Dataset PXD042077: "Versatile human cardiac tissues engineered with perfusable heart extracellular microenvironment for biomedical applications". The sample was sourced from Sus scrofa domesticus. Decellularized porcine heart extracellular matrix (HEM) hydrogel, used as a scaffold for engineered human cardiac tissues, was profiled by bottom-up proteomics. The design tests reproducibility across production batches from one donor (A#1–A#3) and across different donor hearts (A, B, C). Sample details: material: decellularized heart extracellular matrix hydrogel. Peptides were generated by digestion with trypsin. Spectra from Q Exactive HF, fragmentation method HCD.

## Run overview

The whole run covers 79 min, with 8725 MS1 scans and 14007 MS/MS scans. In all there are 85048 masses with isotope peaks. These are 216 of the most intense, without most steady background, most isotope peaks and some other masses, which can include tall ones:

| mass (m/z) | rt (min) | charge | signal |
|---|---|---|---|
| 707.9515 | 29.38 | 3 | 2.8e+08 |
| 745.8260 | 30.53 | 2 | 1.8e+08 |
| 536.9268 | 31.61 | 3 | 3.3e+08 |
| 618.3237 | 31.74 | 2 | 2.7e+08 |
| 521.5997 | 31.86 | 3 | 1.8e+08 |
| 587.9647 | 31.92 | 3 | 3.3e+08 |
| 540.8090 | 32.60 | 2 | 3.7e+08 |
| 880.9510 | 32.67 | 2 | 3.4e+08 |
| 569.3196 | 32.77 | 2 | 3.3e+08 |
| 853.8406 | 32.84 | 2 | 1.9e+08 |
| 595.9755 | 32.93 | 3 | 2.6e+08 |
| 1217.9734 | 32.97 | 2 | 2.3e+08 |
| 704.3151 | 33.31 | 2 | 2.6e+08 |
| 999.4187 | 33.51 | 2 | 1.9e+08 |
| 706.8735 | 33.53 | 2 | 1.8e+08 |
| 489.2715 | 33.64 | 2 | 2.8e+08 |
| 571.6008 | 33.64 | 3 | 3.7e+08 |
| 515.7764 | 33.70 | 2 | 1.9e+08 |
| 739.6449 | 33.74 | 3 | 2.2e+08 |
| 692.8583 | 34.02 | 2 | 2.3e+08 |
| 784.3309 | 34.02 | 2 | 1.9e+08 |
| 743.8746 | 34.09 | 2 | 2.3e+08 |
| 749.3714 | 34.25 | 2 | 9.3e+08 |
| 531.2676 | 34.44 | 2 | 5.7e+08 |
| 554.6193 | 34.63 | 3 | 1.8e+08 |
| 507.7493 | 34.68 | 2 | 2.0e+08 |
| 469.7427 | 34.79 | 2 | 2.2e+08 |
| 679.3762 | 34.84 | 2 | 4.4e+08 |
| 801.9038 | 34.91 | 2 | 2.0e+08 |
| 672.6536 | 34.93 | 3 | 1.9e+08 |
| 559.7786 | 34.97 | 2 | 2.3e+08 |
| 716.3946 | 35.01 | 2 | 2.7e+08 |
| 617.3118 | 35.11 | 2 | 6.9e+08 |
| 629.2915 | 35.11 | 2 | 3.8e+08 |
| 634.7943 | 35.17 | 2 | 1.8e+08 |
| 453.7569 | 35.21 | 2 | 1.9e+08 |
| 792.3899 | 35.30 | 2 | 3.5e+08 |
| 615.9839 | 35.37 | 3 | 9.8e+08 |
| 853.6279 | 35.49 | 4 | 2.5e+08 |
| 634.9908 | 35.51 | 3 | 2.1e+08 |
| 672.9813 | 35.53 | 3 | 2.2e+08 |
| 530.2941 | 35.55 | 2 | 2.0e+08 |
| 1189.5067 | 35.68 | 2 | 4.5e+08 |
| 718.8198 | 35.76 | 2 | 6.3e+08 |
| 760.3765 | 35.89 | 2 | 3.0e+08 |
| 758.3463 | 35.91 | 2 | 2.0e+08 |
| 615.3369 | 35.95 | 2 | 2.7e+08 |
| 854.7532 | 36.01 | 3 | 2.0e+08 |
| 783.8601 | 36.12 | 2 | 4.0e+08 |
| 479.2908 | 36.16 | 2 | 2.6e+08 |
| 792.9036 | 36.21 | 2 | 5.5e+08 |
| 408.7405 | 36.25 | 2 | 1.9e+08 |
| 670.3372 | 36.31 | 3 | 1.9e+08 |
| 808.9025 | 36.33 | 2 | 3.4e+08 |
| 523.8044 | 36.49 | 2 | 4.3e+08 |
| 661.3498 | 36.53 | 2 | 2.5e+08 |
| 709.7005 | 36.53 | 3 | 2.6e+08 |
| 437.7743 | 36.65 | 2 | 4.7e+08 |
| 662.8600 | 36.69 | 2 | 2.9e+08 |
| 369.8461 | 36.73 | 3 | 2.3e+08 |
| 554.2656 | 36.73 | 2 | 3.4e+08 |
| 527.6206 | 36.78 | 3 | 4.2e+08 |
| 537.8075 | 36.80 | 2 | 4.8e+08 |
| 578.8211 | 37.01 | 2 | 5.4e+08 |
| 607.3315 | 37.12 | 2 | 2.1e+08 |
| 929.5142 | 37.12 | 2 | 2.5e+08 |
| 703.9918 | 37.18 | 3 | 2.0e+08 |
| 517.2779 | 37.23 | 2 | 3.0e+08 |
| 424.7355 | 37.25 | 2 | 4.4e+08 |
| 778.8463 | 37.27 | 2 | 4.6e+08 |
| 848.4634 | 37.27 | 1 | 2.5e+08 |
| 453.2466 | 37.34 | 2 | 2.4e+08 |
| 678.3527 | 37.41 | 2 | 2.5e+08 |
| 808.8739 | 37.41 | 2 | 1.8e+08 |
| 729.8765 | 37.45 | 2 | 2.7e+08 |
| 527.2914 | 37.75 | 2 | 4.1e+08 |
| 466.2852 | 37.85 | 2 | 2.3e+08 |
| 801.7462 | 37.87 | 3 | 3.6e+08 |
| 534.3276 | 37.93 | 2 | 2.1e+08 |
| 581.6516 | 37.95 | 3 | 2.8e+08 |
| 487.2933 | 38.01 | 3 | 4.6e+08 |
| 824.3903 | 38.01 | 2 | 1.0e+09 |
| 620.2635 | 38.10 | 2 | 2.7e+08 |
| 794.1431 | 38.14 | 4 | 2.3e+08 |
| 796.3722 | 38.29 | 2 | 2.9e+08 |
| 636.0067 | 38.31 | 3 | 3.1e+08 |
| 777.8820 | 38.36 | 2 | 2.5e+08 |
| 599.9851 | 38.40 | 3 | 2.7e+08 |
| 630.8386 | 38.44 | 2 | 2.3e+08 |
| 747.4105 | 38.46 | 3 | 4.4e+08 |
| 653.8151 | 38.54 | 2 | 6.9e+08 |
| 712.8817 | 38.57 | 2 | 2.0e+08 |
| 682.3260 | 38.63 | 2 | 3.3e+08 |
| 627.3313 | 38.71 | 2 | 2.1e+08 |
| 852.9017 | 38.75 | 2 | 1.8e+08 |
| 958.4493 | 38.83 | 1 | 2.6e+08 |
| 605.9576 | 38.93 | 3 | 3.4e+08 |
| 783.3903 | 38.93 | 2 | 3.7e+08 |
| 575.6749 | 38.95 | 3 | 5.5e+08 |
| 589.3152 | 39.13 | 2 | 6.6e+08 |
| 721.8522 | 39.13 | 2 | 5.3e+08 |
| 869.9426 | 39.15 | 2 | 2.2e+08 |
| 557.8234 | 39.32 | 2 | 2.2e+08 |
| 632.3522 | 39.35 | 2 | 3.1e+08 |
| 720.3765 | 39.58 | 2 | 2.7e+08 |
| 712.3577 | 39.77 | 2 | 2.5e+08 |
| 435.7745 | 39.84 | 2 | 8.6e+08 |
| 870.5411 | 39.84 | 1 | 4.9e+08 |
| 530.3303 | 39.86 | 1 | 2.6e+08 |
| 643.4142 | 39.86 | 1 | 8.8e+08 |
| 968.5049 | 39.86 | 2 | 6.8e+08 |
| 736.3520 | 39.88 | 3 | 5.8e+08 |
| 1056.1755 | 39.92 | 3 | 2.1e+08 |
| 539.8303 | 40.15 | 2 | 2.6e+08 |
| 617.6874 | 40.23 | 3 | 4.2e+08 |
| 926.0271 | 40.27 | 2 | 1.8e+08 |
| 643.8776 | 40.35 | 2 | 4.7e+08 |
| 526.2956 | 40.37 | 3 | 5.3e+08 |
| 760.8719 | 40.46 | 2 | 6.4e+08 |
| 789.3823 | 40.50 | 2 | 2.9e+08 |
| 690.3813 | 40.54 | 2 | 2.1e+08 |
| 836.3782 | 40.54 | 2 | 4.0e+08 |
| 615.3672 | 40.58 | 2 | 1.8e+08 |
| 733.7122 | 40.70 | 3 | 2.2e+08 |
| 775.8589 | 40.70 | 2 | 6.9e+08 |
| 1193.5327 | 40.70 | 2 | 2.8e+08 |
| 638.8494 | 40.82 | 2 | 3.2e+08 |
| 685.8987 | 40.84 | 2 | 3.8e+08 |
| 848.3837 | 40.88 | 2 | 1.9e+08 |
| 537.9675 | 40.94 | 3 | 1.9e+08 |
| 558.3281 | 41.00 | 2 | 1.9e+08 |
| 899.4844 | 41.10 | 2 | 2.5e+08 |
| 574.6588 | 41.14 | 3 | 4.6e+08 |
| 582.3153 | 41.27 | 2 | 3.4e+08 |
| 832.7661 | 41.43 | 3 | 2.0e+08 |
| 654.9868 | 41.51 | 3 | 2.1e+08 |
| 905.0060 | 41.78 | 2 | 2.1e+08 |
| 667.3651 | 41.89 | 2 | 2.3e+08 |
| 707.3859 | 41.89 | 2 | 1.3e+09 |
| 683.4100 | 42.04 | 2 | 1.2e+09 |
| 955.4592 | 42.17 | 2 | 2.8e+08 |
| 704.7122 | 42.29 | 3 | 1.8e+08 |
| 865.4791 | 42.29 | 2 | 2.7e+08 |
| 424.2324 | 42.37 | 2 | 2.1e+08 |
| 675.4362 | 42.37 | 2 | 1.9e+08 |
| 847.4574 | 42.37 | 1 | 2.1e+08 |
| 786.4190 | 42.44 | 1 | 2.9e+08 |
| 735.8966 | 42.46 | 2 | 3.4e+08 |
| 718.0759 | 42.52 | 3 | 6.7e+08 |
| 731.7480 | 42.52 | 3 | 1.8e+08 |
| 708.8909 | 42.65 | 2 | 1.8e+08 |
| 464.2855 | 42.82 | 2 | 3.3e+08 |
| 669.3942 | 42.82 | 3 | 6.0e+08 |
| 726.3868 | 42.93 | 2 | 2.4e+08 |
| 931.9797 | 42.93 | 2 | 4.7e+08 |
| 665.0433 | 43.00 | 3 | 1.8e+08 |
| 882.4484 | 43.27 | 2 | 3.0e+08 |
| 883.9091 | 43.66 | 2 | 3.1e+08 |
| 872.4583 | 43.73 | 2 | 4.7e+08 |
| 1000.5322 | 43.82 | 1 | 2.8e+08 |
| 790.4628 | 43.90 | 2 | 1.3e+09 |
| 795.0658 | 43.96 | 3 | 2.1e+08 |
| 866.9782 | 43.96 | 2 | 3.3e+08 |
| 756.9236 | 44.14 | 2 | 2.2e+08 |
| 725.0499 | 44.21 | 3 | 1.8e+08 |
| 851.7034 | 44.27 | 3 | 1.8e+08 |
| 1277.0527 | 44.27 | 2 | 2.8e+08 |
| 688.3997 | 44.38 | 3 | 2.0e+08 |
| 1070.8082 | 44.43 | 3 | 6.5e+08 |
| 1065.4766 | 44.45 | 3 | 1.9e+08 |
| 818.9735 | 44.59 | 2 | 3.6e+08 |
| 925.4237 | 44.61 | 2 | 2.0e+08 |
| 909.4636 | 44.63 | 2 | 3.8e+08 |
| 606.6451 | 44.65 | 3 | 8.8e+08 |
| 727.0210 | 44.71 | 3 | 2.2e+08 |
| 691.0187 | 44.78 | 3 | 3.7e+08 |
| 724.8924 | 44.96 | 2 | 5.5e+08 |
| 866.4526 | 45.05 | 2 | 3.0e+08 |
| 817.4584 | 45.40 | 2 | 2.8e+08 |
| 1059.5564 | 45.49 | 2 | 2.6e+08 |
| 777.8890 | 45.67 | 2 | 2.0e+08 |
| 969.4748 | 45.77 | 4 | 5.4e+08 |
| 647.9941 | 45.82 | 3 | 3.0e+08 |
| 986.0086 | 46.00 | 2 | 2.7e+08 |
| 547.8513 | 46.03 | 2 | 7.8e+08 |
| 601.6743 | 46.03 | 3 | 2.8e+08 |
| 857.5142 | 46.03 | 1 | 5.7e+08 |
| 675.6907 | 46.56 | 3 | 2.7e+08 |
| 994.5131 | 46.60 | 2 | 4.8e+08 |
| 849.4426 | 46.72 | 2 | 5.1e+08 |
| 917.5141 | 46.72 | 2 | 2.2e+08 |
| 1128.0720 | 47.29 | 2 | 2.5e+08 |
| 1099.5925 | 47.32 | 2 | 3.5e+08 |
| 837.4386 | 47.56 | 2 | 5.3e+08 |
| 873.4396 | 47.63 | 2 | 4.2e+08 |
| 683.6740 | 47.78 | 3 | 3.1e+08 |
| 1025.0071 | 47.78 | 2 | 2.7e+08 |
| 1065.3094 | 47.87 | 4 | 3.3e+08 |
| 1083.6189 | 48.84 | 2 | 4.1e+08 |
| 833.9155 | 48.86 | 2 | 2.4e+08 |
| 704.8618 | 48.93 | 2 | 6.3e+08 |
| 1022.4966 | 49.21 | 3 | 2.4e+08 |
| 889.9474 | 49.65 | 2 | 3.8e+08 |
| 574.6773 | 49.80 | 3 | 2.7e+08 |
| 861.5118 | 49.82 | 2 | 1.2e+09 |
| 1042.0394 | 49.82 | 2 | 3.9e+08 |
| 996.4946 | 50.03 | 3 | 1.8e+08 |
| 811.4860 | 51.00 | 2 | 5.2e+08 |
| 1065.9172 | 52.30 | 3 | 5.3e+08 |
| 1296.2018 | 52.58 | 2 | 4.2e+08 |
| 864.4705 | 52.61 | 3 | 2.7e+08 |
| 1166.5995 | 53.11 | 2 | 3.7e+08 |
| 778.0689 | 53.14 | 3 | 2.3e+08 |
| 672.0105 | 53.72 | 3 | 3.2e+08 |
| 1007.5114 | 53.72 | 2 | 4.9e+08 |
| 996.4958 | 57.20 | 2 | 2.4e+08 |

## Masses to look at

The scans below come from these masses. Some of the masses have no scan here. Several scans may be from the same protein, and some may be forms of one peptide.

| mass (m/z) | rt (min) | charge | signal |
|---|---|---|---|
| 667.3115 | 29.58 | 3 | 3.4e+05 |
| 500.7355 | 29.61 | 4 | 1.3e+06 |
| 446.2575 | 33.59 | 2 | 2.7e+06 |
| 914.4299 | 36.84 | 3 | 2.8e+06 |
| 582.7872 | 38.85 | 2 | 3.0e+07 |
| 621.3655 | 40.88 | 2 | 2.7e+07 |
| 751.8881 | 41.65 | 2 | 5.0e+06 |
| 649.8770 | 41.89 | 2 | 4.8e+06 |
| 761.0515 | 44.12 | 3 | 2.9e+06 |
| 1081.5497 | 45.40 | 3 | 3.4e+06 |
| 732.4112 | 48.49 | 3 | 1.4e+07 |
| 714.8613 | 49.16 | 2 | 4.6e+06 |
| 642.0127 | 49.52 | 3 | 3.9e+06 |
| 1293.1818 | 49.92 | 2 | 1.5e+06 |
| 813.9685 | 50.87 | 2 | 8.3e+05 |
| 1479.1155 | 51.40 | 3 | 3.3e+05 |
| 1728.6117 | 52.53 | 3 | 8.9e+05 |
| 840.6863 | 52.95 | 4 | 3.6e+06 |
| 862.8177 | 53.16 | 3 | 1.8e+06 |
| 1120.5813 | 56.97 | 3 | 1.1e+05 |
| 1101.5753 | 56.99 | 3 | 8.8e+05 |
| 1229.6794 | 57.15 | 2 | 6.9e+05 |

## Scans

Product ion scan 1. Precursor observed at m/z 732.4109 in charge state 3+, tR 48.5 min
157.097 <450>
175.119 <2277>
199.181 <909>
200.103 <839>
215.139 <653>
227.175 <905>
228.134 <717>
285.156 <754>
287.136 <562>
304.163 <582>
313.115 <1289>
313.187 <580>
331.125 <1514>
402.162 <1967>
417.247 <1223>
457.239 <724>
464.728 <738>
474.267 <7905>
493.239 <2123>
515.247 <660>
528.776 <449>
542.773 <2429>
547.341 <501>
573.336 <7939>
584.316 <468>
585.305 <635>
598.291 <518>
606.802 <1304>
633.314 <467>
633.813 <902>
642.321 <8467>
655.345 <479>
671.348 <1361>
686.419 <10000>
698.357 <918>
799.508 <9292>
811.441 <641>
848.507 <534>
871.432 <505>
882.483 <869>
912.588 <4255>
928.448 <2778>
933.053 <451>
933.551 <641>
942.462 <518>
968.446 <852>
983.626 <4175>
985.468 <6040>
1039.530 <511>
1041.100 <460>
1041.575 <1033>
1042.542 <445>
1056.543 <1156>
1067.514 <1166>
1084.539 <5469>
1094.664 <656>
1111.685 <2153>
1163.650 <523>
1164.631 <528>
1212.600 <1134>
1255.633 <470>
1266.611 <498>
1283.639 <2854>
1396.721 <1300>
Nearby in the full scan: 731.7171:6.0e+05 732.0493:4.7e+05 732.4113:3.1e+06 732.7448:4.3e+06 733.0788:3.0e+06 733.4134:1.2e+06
Sequence: LANSEPVGTQTAKIQQQIIR (prob. 35%)
Source protein: Microtubule-actin cross-linking factor 1 (A0A4X1VUN3), if the peptide is right
Peak assignments:
  175.119 y1
  515.247 b5
  1041.575 y19²⁺

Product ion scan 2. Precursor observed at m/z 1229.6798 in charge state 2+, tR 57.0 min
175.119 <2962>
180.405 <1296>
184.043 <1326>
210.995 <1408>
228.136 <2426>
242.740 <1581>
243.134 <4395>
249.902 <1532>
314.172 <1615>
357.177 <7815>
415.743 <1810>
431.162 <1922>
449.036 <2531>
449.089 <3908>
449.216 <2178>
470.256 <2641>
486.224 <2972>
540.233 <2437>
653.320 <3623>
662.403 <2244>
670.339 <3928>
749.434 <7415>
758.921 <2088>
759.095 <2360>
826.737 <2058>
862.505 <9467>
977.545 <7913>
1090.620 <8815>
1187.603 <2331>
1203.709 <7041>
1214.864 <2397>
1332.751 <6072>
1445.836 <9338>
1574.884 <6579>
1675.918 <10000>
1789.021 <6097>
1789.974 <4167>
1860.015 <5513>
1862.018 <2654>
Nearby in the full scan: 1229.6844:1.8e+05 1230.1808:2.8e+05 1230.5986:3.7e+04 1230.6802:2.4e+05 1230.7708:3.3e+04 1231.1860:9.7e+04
Sequence: IENLEALTELEILDISFNLLR (prob. 99%)
Source protein: Protein phosphatase 1 regulatory subunit 7 (A0A8D1WKB8)
Peak assignments:
  175.119 y1
  228.136 int. NL
  243.134 b2
  314.172 int. LEA
  357.177 b3
  470.256 b4
  653.320 b6-NH3
  662.403 y5
  670.339 b6
  749.434 y6
  862.505 y7
  977.545 y8
  1090.620 y9
  1203.709 y10
  1332.751 y11
  1445.836 y12
  1574.884 y13
  1675.918 y14
  1789.021 y15
  1860.015 y16

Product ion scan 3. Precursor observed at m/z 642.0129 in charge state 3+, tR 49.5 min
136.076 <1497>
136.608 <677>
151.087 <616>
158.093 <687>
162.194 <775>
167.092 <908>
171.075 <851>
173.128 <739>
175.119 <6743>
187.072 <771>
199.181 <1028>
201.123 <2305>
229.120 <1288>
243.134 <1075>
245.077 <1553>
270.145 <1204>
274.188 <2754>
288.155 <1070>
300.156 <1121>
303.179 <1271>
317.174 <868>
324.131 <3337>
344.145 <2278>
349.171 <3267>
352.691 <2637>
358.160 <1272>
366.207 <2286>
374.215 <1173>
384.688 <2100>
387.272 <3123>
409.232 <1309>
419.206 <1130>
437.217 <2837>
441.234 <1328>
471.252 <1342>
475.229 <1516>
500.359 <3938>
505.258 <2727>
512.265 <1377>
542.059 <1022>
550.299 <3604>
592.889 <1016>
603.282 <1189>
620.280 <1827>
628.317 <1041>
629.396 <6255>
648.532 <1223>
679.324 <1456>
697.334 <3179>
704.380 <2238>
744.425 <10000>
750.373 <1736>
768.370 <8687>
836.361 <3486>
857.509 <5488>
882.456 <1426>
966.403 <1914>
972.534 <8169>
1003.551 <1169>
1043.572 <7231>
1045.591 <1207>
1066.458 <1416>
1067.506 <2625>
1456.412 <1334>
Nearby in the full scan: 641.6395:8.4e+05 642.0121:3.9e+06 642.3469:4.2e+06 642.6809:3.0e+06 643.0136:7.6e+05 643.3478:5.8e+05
Sequence: no confident match

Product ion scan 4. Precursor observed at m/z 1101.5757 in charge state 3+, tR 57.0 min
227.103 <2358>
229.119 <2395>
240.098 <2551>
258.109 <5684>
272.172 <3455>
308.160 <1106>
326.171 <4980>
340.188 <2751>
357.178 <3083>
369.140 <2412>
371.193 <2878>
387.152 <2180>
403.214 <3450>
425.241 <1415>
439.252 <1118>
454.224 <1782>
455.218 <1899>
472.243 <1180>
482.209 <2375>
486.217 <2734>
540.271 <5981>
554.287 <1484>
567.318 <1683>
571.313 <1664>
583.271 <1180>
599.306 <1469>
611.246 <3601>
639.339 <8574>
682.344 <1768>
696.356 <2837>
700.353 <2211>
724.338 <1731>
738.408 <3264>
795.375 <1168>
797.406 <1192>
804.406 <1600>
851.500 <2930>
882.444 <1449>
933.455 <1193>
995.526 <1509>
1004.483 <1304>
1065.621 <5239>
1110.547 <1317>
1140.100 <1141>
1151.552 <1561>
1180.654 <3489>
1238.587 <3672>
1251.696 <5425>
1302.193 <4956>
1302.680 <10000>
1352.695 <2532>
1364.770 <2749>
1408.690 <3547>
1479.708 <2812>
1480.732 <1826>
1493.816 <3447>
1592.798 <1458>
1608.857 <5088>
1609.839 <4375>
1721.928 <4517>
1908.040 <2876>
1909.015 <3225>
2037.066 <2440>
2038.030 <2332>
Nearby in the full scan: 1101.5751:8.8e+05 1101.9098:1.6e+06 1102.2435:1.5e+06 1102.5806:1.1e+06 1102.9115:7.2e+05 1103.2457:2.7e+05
Sequence: VEQELTPEVLQEWLDELADTLLVVHMPR (prob. 99%)
Source protein: Antithrombin-III (Q7M364)
Peak assignments:
  227.103 int. PE
  229.119 b2
  240.098 int. EQ-H2O
  258.109 int. EQ
  272.172 y2
  308.160 int. PEV-H2O
  326.171 int. PEV
  357.178 b3
  369.140 int. EQE-H2O
  371.193 int. QEL
  387.152 int. EQE
  403.214 y3
  472.243 int. QELT
  486.217 b4
  540.271 y4
  567.318 int. PEVLQ
  571.313 a5
  599.306 b5
  639.339 y5
  682.344 b6-H2O
  696.356 int. PEVLQE
  700.353 b6
  738.408 y6
  797.406 b7
  851.500 y7
  1065.621 y9
  1180.654 y10
  1251.696 y11
  1302.193 y22²⁺
  1352.695 y23²⁺
  1364.770 y12
  1493.816 y13
  1608.857 y14
  1721.928 y15
  1908.040 y16
  2037.066 y17

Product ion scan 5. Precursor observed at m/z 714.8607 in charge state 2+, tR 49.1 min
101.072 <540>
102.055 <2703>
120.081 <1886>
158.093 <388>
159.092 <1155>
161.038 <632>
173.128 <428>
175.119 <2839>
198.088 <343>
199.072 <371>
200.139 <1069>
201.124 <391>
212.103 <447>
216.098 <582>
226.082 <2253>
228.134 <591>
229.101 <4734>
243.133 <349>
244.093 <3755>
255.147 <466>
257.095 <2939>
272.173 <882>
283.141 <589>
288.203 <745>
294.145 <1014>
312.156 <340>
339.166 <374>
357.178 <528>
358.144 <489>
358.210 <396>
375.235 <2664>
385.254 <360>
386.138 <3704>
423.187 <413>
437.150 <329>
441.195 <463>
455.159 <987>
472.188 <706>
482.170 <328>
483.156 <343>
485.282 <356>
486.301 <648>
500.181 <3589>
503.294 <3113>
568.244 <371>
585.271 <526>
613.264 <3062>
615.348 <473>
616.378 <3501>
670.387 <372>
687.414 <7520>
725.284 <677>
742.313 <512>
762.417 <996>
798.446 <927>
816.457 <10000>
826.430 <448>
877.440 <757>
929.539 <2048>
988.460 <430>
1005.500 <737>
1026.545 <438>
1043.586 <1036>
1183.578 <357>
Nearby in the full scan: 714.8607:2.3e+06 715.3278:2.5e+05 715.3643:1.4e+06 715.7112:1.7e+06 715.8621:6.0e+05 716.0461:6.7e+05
Sequence: unknown

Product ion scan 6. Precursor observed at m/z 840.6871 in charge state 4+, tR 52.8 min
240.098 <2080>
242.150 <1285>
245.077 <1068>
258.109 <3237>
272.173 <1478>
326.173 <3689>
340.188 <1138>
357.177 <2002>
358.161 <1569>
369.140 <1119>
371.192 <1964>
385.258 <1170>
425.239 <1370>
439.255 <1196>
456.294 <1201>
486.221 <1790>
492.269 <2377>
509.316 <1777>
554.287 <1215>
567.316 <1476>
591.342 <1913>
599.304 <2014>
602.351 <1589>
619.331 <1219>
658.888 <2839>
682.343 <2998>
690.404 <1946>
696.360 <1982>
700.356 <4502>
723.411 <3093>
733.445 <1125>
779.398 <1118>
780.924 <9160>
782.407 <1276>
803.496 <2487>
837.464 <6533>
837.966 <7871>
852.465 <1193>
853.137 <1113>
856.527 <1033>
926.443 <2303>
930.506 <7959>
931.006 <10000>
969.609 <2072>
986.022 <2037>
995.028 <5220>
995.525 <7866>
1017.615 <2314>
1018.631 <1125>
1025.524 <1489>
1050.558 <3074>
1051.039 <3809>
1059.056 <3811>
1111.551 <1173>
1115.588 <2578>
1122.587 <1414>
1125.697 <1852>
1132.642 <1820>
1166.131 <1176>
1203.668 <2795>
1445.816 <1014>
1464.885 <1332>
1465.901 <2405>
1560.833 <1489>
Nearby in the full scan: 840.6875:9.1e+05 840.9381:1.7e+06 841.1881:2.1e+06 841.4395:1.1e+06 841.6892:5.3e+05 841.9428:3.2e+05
Sequence: VEQELTPEVLQEWLDELADTLLVVH(cam)MPR (prob. 30%); or VEQELTPEVLQEWLDELADTLLVVHM(cam)PR (prob. 10%)
Source protein: Antithrombin-III (Q7M364), if the peptide is right
Peak assignments for the leading candidate:
  272.173 y2
  357.177 b3
  486.221 b4
  599.304 b5
  619.331 y10²⁺
  682.343 b6-H2O
  696.360 y5
  700.356 b6
  779.398 b7-H2O
  926.443 b8
  1025.524 b9
  1111.551 y18²⁺

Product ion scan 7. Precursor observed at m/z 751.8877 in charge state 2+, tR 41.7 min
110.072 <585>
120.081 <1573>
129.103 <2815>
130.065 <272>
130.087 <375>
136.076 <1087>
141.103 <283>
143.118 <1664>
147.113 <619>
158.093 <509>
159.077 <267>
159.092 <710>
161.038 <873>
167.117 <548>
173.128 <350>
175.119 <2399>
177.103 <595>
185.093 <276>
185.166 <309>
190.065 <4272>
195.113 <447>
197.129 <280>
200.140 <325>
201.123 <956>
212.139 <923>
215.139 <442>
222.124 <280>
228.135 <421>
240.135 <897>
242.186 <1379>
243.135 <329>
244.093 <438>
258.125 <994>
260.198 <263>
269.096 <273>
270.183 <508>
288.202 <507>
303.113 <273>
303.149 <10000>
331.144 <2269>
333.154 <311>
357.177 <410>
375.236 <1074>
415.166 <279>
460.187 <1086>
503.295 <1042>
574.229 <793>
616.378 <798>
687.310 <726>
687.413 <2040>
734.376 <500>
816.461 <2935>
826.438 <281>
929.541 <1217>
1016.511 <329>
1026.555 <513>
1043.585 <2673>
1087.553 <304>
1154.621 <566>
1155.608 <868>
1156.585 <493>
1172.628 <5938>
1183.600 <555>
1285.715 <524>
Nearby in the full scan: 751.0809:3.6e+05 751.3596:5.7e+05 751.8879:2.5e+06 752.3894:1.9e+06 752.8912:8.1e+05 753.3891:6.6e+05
Sequence: (cam)-C(cam)IENLEALQSLR (prob. 70%)
Source protein: Protein phosphatase 1 regulatory subunit 7 (A0A8D1WKB8), if the peptide is right
Peak assignments:
  158.093 y1-NH3
  173.128 int. SL-CO
  175.119 y1
  190.065 a1
  200.140 int. NL-CO
  201.123 int. SL
  215.139 int. IE-CO
  228.135 int. NL
  243.135 int. IE
  244.093 int. EN
  288.202 y2
  303.149 a2
  331.144 b2
  357.177 int. IEN
  375.236 y3
  460.187 b3
  503.295 y4
  574.229 b4
  616.378 y5
  687.310 b5
  687.413 y6
  816.461 y7
  929.541 y8
  1026.555 y9-NH3
  1043.585 y9
  1154.621 y10-H2O
  1155.608 y10-NH3
  1172.628 y10
  1285.715 y11

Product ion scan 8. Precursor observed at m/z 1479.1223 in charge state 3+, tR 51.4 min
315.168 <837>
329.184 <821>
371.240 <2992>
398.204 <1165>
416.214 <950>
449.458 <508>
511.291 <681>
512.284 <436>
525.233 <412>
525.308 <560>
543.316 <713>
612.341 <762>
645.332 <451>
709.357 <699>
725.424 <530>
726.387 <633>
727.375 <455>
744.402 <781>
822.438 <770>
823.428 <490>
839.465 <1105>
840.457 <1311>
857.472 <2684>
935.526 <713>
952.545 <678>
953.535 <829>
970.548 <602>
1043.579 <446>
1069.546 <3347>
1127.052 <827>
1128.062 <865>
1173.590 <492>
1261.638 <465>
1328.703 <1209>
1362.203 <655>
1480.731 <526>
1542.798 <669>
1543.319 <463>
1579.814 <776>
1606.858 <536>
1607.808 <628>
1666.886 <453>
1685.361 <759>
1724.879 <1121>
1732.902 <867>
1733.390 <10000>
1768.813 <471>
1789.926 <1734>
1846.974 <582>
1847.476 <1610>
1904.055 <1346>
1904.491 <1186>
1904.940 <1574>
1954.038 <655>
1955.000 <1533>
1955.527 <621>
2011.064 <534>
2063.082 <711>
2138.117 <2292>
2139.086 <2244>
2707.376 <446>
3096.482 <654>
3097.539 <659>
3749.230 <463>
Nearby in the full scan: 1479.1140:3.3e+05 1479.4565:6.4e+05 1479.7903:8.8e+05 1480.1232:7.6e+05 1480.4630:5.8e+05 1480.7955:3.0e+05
Sequence: none found

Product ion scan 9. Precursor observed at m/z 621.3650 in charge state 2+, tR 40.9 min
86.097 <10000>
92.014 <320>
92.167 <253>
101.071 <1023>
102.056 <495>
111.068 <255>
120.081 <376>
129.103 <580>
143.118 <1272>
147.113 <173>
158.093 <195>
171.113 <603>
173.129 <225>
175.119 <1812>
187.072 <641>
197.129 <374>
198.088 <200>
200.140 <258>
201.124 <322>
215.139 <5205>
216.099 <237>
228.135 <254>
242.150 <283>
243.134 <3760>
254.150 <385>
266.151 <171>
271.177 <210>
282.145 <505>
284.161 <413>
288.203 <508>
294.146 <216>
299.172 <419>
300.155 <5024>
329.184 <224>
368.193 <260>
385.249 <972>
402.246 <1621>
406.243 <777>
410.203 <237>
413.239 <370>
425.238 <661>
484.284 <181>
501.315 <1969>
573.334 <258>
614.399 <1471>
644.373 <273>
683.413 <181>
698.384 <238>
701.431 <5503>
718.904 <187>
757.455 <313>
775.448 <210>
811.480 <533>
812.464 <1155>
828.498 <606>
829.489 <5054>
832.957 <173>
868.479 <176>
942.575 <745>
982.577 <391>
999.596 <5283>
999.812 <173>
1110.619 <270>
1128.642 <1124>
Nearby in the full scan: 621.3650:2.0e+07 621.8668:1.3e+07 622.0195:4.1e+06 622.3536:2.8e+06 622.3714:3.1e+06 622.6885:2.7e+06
Sequence: IEGLQSLVNLR (prob. 99%)
Source protein: Protein phosphatase 1 regulatory subunit 7 (A0A8D1WKB8)
Peak assignments:
  86.097 imm L/I
  101.071 imm Q
  102.056 imm E
  143.118 int. GL-CO
  158.093 y1-NH3
  171.113 int. GL
  173.129 int. SL-CO
  175.119 y1
  187.072 int. EG
  198.088 int. QS-H2O
  200.140 int. NL-CO
  201.124 int. SL
  215.139 a2
  216.099 int. QS
  228.135 int. NL
  242.150 int. LQ
  243.134 b2
  271.177 y2-NH3
  282.145 b3-H2O
  288.203 y2
  299.172 int. GLQ
  300.155 b3
  329.184 int. LQS
  402.246 y3
  406.243 y7-H2O²⁺
  413.239 b4
  484.284 y4-NH3
  501.315 y4
  614.399 y5
  701.431 y6
  811.480 y7-H2O
  812.464 y7-NH3
  829.489 y7
  942.575 y8
  982.577 y9-NH3
  999.596 y9
  1110.619 y10-H2O
  1128.642 y10

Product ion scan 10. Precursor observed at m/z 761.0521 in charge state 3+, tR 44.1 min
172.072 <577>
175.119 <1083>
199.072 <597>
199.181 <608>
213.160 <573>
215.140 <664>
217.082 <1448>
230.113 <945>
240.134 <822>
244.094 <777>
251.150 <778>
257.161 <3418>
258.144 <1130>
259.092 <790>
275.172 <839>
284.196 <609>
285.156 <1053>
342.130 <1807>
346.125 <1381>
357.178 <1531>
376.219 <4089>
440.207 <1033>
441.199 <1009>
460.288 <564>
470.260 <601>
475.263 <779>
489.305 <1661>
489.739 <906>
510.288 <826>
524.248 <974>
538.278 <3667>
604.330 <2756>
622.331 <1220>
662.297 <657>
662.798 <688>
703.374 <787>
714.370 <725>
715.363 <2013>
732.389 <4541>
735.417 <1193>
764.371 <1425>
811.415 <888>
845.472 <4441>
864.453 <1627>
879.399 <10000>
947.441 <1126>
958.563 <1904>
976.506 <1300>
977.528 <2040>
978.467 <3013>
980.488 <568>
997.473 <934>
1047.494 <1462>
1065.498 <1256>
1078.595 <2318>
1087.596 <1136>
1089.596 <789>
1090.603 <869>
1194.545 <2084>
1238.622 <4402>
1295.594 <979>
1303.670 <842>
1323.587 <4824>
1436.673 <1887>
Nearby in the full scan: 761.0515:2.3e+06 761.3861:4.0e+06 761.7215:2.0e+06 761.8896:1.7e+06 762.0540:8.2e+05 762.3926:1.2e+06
Sequence: ARFYPEDVSEELIQDITQK (prob. 99%)
Source protein: Ezrin (A0A480UUL9)
Peak assignments:
  199.072 int. SE-H2O
  215.140 int. IT
  217.082 int. SE
  230.113 int. TQ
  244.094 int. QD
  257.161 y2-H2O
  258.144 y2-NH3
  259.092 int. EE
  275.172 y2
  342.130 int. PED
  346.125 int. SEE
  357.178 int. IQD
  376.219 y3
  440.207 b7²⁺
  441.199 int. PEDV
  470.260 int. LIQD
  489.305 y4
  489.739 b8²⁺
  524.248 b9-H2O²⁺
  538.278 b4
  604.330 y5
  662.297 b11²⁺
  662.798 b11²⁺ iso1
  715.363 y6-NH3
  732.389 y6
  764.371 b6
  845.472 y7
  879.399 b7
  958.563 y8
  978.467 b8
  1047.494 b9-H2O
  1065.498 b9
  1087.596 y9
  1194.545 b10
  1295.594 a11
  1303.670 y11
  1323.587 b11
  1436.673 b12

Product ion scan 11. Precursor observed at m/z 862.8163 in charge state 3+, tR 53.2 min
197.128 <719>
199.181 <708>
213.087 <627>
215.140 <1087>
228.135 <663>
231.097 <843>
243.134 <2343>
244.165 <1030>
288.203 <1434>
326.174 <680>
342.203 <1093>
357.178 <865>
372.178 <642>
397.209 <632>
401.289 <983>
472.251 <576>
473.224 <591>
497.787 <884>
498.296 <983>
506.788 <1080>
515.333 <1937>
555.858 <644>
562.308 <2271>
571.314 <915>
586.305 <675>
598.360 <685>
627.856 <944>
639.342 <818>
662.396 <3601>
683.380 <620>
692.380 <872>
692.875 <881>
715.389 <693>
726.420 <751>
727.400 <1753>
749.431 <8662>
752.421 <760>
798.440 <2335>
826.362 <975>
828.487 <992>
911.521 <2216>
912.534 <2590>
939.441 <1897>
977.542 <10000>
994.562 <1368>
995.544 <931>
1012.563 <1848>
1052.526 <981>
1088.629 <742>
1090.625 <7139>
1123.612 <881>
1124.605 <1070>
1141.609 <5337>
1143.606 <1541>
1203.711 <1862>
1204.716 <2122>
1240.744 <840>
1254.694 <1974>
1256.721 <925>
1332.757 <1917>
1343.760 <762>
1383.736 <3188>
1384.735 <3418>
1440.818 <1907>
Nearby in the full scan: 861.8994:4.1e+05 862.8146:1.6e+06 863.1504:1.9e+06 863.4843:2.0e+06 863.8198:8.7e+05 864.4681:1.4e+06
Relative to scan 2, this peptide measures about 128.08 Da heavier. Recurring here: scan 2's y5, y6, y8, y9, y10 and y11. Moved by the same mass: that scan's b6 to 798.440 (b7 here).
Sequence: KIENLEALTELEILDISFNLLR (prob. 99%)
Source protein: Protein phosphatase 1 regulatory subunit 7 (A0A8D1WKB8)
Peak assignments:
  197.128 int. LT-H2O
  213.087 int. TE-H2O
  215.140 int. LT
  228.135 int. NL
  231.097 int. TE
  243.134 int. IE
  288.203 y2
  342.203 int. ILD
  357.178 int. IEN
  372.178 int. ELE
  401.289 y3
  473.224 int. TELE
  497.787 b9-H2O²⁺
  498.296 y4-NH3
  506.788 b9²⁺
  515.333 y4
  562.308 b10-H2O²⁺
  571.314 b10²⁺
  598.360 b5
  627.856 b11²⁺
  662.396 y5
  692.380 b12²⁺
  692.875 b12²⁺ iso1
  727.400 b6
  749.431 y6
  798.440 b7
  911.521 b8
  977.542 y8
  994.562 b9-H2O
  995.544 b9-NH3
  1012.563 b9
  1090.625 y9
  1123.612 b10-H2O
  1124.605 b10-H2O iso1
  1141.609 b10
  1203.711 y10
  1204.716 y10 iso1
  1254.694 b11
  1332.757 y11
  1383.736 b12
  1384.735 b12 iso1

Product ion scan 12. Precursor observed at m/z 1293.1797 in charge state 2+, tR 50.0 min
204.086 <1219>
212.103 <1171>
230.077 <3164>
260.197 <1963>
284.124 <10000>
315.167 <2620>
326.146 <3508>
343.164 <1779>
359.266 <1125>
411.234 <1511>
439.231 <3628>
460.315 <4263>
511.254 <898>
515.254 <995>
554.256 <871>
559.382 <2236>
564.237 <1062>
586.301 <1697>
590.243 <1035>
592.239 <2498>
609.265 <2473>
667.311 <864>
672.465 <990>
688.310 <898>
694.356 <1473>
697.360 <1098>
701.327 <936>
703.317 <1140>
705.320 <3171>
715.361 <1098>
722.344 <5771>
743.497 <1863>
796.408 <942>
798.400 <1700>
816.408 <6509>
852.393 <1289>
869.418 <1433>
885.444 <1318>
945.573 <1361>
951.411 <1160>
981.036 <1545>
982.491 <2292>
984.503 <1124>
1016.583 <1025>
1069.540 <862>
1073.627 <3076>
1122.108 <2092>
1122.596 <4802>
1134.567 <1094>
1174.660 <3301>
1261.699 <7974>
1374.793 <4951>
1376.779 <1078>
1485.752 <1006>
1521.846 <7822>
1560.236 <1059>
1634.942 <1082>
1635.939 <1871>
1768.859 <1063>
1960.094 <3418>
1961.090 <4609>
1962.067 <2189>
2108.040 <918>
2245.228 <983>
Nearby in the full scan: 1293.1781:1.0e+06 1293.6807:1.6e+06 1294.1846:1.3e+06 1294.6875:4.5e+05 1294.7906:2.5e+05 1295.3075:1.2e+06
Sequence: DGGIPADPNNIFLSTGASDAIVTVLK (prob. 99%)
Source protein: Alanine aminotransferase 1 (PPP1R16A, A0A287BMB4)
Peak assignments:
  212.103 int. PN
  230.077 b3
  260.197 y2
  284.124 int. PAD
  315.167 a4
  326.146 int. PNN
  343.164 b4
  359.266 y3
  439.231 int. PNNI
  460.315 y4
  511.254 b6
  559.382 y5
  586.301 int. PNNIF
  609.265 int. PADPNN
  672.465 y6
  705.320 b8-H2O
  743.497 y7
  945.573 y9
  951.411 b10
  1016.583 y10
  1073.627 y11
  1122.108 y22²⁺
  1174.660 y12
  1261.699 y13
  1374.793 y14
  1521.846 y15
  1634.942 y16
  1635.939 y16 iso1
  1960.094 y19
  1961.090 y19 iso1
  2108.040 b22-H2O

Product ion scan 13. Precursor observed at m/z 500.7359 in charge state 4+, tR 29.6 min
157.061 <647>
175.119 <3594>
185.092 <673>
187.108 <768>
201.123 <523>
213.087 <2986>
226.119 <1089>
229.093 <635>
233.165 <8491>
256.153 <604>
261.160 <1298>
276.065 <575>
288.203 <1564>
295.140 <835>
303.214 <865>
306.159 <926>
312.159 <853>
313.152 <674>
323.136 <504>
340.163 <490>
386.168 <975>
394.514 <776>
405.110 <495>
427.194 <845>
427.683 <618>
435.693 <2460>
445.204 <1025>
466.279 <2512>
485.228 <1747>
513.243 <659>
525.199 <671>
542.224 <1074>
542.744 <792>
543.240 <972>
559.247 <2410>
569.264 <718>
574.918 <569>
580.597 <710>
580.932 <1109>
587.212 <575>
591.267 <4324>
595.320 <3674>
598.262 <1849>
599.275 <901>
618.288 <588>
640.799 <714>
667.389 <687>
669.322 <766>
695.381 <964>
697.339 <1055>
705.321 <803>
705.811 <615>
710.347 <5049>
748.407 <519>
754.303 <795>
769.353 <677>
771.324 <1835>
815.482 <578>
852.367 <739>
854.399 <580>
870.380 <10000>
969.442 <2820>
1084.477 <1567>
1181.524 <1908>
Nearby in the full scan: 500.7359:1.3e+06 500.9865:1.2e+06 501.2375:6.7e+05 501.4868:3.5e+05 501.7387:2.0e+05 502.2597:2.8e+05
Sequence: FLSDKNNPDVC(cam)DEYKR (prob. 99%)
Source protein: Ankyrin repeat domain-containing protein 1 (ANKRD1, Q865U8)
Peak assignments:
  175.119 y1
  185.092 int. PD-CO
  201.123 int. LS
  213.087 int. PD
  229.093 int. NN
  233.165 a2
  261.160 b2
  276.065 int. C(cam)D
  303.214 y2
  312.159 int. PDV
  394.514 y9³⁺
  405.110 int. C(cam)DE
  435.693 y6²⁺
  445.204 b4-H2O
  466.279 y3
  485.228 y7²⁺
  513.243 y12³⁺
  542.744 y8²⁺
  580.597 y14³⁺
  580.932 y14³⁺ iso1
  587.212 int. PDVC(cam)D
  591.267 y9²⁺
  595.320 y4
  618.288 y15³⁺
  710.347 y5
  769.353 y12²⁺
  852.367 y6-H2O
  870.380 y6
  969.442 y7
  1084.477 y8
  1181.524 y9

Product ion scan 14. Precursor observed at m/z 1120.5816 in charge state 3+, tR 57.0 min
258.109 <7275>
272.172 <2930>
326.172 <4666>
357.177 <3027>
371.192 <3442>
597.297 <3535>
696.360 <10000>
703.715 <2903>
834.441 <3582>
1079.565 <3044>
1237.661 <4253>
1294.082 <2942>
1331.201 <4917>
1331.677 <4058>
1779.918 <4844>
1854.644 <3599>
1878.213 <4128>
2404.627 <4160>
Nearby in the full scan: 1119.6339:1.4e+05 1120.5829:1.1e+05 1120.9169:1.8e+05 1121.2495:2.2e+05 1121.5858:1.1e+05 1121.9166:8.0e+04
Sequence: VEQELTPEVLQEWLDELADTLLVVH(cam)MPR (prob. 35%)
Source protein: Antithrombin-III (Q7M364), if the peptide is right
Peak assignments:
  272.172 y2
  326.172 int. PEV
  357.177 b3
  371.192 int. QEL
  597.297 y4
  696.360 y5
  1237.661 y10

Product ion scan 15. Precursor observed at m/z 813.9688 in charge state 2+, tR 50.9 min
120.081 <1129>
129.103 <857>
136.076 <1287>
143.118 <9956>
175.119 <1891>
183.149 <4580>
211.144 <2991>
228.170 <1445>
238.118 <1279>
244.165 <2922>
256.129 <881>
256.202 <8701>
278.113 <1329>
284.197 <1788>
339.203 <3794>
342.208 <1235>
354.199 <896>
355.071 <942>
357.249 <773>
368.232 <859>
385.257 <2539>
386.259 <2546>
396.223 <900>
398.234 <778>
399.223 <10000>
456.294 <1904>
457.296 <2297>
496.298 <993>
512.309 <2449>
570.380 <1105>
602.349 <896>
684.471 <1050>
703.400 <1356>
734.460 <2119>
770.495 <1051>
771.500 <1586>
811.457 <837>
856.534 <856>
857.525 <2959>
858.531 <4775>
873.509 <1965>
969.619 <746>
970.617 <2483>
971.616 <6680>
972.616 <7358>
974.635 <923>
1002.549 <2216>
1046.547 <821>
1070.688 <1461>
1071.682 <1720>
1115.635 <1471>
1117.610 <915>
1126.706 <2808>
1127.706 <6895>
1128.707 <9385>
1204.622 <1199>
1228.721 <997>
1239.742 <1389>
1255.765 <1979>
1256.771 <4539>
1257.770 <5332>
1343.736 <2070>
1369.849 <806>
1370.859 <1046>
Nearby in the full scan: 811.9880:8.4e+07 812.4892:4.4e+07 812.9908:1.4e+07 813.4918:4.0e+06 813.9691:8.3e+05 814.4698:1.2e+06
Sequence: (cam)-LLDLLEGLTGTSLPK (prob. 70%)
Source protein: Utrophin (A0A4X1VQ13), if the peptide is right
Peak assignments:
  129.103 y1-H2O
  143.118 a1
  244.165 y2
  256.202 a2
  284.197 b2
  357.249 y3
  399.223 b3
  512.309 b4
  602.349 y6
  703.400 y7
  811.457 b7
  873.509 y9
  1002.549 y10
  1115.635 y11
  1228.721 y12
  1343.736 y13

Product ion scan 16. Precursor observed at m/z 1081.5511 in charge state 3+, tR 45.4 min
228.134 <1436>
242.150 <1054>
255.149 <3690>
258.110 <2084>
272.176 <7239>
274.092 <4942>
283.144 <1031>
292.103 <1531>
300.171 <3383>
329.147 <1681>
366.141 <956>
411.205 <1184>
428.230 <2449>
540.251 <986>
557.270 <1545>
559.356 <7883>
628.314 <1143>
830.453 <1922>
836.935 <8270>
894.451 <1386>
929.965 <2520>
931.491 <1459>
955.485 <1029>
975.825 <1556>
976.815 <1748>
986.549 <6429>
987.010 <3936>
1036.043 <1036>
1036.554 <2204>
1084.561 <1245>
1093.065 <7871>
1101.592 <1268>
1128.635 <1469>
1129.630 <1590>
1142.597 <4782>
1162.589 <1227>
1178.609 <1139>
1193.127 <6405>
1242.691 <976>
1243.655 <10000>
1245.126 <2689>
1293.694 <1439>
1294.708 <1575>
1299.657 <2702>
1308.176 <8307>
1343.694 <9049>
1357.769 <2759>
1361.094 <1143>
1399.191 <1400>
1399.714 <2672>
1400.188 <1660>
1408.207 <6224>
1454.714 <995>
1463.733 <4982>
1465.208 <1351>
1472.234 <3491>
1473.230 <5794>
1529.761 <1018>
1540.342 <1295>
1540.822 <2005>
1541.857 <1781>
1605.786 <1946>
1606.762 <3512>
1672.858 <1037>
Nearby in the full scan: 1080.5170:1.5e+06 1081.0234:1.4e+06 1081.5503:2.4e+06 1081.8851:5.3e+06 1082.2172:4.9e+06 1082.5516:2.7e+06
Sequence: WLQEAETTVNVLADASQREDALQDSILAR (prob. 99%)
Source protein: Utrophin (A0A4X1VQ13)
Peak assignments:
  242.150 int. LQ
  258.110 int. QE
  272.176 a2
  300.171 b2
  329.147 int. QEA
  411.205 b3-NH3
  428.230 b3
  540.251 b4-NH3
  557.270 b4
  559.356 y5
  628.314 b5
  836.935 y15²⁺
  894.451 y16²⁺
  929.965 y17²⁺
  986.549 y9
  1036.043 y19²⁺
  1084.561 y10-NH3
  1093.065 y20²⁺
  1101.592 y10
  1142.597 y21²⁺
  1193.127 y22²⁺
  1243.655 y23²⁺
  1299.657 y24-NH3²⁺
  1308.176 y24²⁺
  1343.694 y25²⁺
  1399.191 y26-H2O²⁺
  1399.714 y26-NH3²⁺
  1408.207 y26²⁺
  1463.733 y27-NH3²⁺
  1472.234 y27²⁺
  1672.858 y15

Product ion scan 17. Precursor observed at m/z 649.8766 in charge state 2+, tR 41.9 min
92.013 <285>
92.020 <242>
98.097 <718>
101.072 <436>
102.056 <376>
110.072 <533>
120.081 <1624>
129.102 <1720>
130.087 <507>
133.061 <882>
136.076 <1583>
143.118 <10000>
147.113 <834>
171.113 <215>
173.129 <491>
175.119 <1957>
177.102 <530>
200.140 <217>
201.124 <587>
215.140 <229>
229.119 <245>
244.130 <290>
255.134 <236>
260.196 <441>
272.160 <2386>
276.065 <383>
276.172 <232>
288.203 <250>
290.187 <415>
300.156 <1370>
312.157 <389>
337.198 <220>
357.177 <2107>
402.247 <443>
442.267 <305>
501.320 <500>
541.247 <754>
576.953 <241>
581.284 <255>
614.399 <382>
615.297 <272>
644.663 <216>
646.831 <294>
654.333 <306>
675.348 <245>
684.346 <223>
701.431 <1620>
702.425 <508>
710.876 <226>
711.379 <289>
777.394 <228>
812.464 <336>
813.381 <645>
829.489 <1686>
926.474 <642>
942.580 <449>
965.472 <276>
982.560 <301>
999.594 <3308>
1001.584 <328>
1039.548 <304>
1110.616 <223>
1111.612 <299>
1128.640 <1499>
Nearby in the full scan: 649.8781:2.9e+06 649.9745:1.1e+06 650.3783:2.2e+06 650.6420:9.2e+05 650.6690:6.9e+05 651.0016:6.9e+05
Against scan 9, this peptide measures about 57.02 Da heavier. The peaks in common include that scan's y3, y4, y5, y6, y7, y8, y9 and y10. Moved by the same mass: that scan's b2 to 300.156, b3 to 357.177.
Sequence: (cam)-IEGLQSLVNLR (prob. 80%)
Source protein: Protein phosphatase 1 regulatory subunit 7 (A0A8D1WKB8), if the peptide is right
Peak assignments:
  101.072 imm Q
  102.056 imm E
  143.118 a1
  171.113 b1
  173.129 int. SL-CO
  175.119 y1
  201.124 int. SL
  272.160 a2
  288.203 y2
  300.156 b2
  357.177 b3
  402.247 y3
  442.267 int. LQSL
  501.320 y4
  614.399 y5
  701.431 y6
  812.464 y7-NH3
  829.489 y7
  942.580 y8
  982.560 y9-NH3
  999.594 y9
  1111.612 y10-NH3
  1128.640 y10

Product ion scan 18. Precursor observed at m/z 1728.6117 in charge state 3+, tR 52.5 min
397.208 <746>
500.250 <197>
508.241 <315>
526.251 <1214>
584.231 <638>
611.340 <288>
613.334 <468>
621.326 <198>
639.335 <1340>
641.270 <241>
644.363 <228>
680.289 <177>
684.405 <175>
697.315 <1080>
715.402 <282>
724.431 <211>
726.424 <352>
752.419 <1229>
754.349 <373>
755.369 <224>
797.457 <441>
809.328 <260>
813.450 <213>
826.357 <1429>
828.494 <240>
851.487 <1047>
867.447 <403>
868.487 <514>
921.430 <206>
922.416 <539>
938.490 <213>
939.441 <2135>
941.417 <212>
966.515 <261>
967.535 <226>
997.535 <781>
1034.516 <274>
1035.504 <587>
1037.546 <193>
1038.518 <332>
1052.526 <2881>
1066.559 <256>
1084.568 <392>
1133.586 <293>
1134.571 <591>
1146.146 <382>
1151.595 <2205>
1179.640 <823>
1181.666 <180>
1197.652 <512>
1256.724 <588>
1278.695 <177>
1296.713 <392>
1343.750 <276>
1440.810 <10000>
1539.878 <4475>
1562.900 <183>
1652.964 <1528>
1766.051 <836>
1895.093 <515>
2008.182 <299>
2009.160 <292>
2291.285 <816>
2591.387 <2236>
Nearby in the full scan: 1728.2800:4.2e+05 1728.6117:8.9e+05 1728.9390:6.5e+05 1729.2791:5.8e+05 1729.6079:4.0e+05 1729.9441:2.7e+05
Sequence: no reliable match

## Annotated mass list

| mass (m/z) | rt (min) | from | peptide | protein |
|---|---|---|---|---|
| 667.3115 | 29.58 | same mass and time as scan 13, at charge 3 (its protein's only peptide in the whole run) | FLSDKNNPDVC(cam)DEYKR | ANKRD1 (rests on one peptide) |
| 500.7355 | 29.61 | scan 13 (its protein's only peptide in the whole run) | FLSDKNNPDVC(cam)DEYKR | ANKRD1 (rests on one peptide) |
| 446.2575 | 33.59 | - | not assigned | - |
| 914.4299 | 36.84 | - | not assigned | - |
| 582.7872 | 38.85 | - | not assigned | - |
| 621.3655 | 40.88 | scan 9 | IEGLQSLVNLR | Protein phosphatase 1 regulatory subunit 7 (A0A8D1WKB8) |
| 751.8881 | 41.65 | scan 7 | (cam)-C(cam)IENLEALQSLR (uncertain) | Protein phosphatase 1 regulatory subunit 7 (A0A8D1WKB8), if the peptide is right |
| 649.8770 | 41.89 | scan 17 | (cam)-IEGLQSLVNLR (uncertain) | Protein phosphatase 1 regulatory subunit 7 (A0A8D1WKB8), if the peptide is right |
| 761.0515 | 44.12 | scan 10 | ARFYPEDVSEELIQDITQK | Ezrin (A0A480UUL9) |
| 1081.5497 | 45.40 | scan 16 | WLQEAETTVNVLADASQREDALQDSILAR | Utrophin (A0A4X1VQ13) |
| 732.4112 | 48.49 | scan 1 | LANSEPVGTQTAKIQQQIIR (only a guess) | Microtubule-actin cross-linking factor 1 (A0A4X1VUN3), if the peptide is right |
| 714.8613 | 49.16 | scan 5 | not assigned | - |
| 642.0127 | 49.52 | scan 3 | not assigned | - |
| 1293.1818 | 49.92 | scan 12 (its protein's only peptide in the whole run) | DGGIPADPNNIFLSTGASDAIVTVLK | PPP1R16A (rests on one peptide) |
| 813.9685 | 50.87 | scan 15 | (cam)-LLDLLEGLTGTSLPK (uncertain) | Utrophin (A0A4X1VQ13), if the peptide is right |
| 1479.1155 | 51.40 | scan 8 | not assigned | - |
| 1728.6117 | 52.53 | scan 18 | not assigned | - |
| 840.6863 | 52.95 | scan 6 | VEQELTPEVLQEWLDELADTLLVVH(cam)MPR (only a guess) | Antithrombin-III (Q7M364), if the peptide is right |
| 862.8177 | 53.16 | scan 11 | KIENLEALTELEILDISFNLLR | Protein phosphatase 1 regulatory subunit 7 (A0A8D1WKB8) |
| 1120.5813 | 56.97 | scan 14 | VEQELTPEVLQEWLDELADTLLVVH(cam)MPR (only a guess) | Antithrombin-III (Q7M364), if the peptide is right |
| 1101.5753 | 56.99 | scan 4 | VEQELTPEVLQEWLDELADTLLVVHMPR | Antithrombin-III (Q7M364) |
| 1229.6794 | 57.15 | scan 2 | IENLEALTELEILDISFNLLR | Protein phosphatase 1 regulatory subunit 7 (A0A8D1WKB8) |

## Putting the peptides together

- Scans 2, 9 and 11: 3 peptides of Protein phosphatase 1 regulatory subunit 7 (A0A8D1WKB8). These scans cover residues 132-153 and 243-253 of its 358 residues. Scans 7 and 17 may belong here too.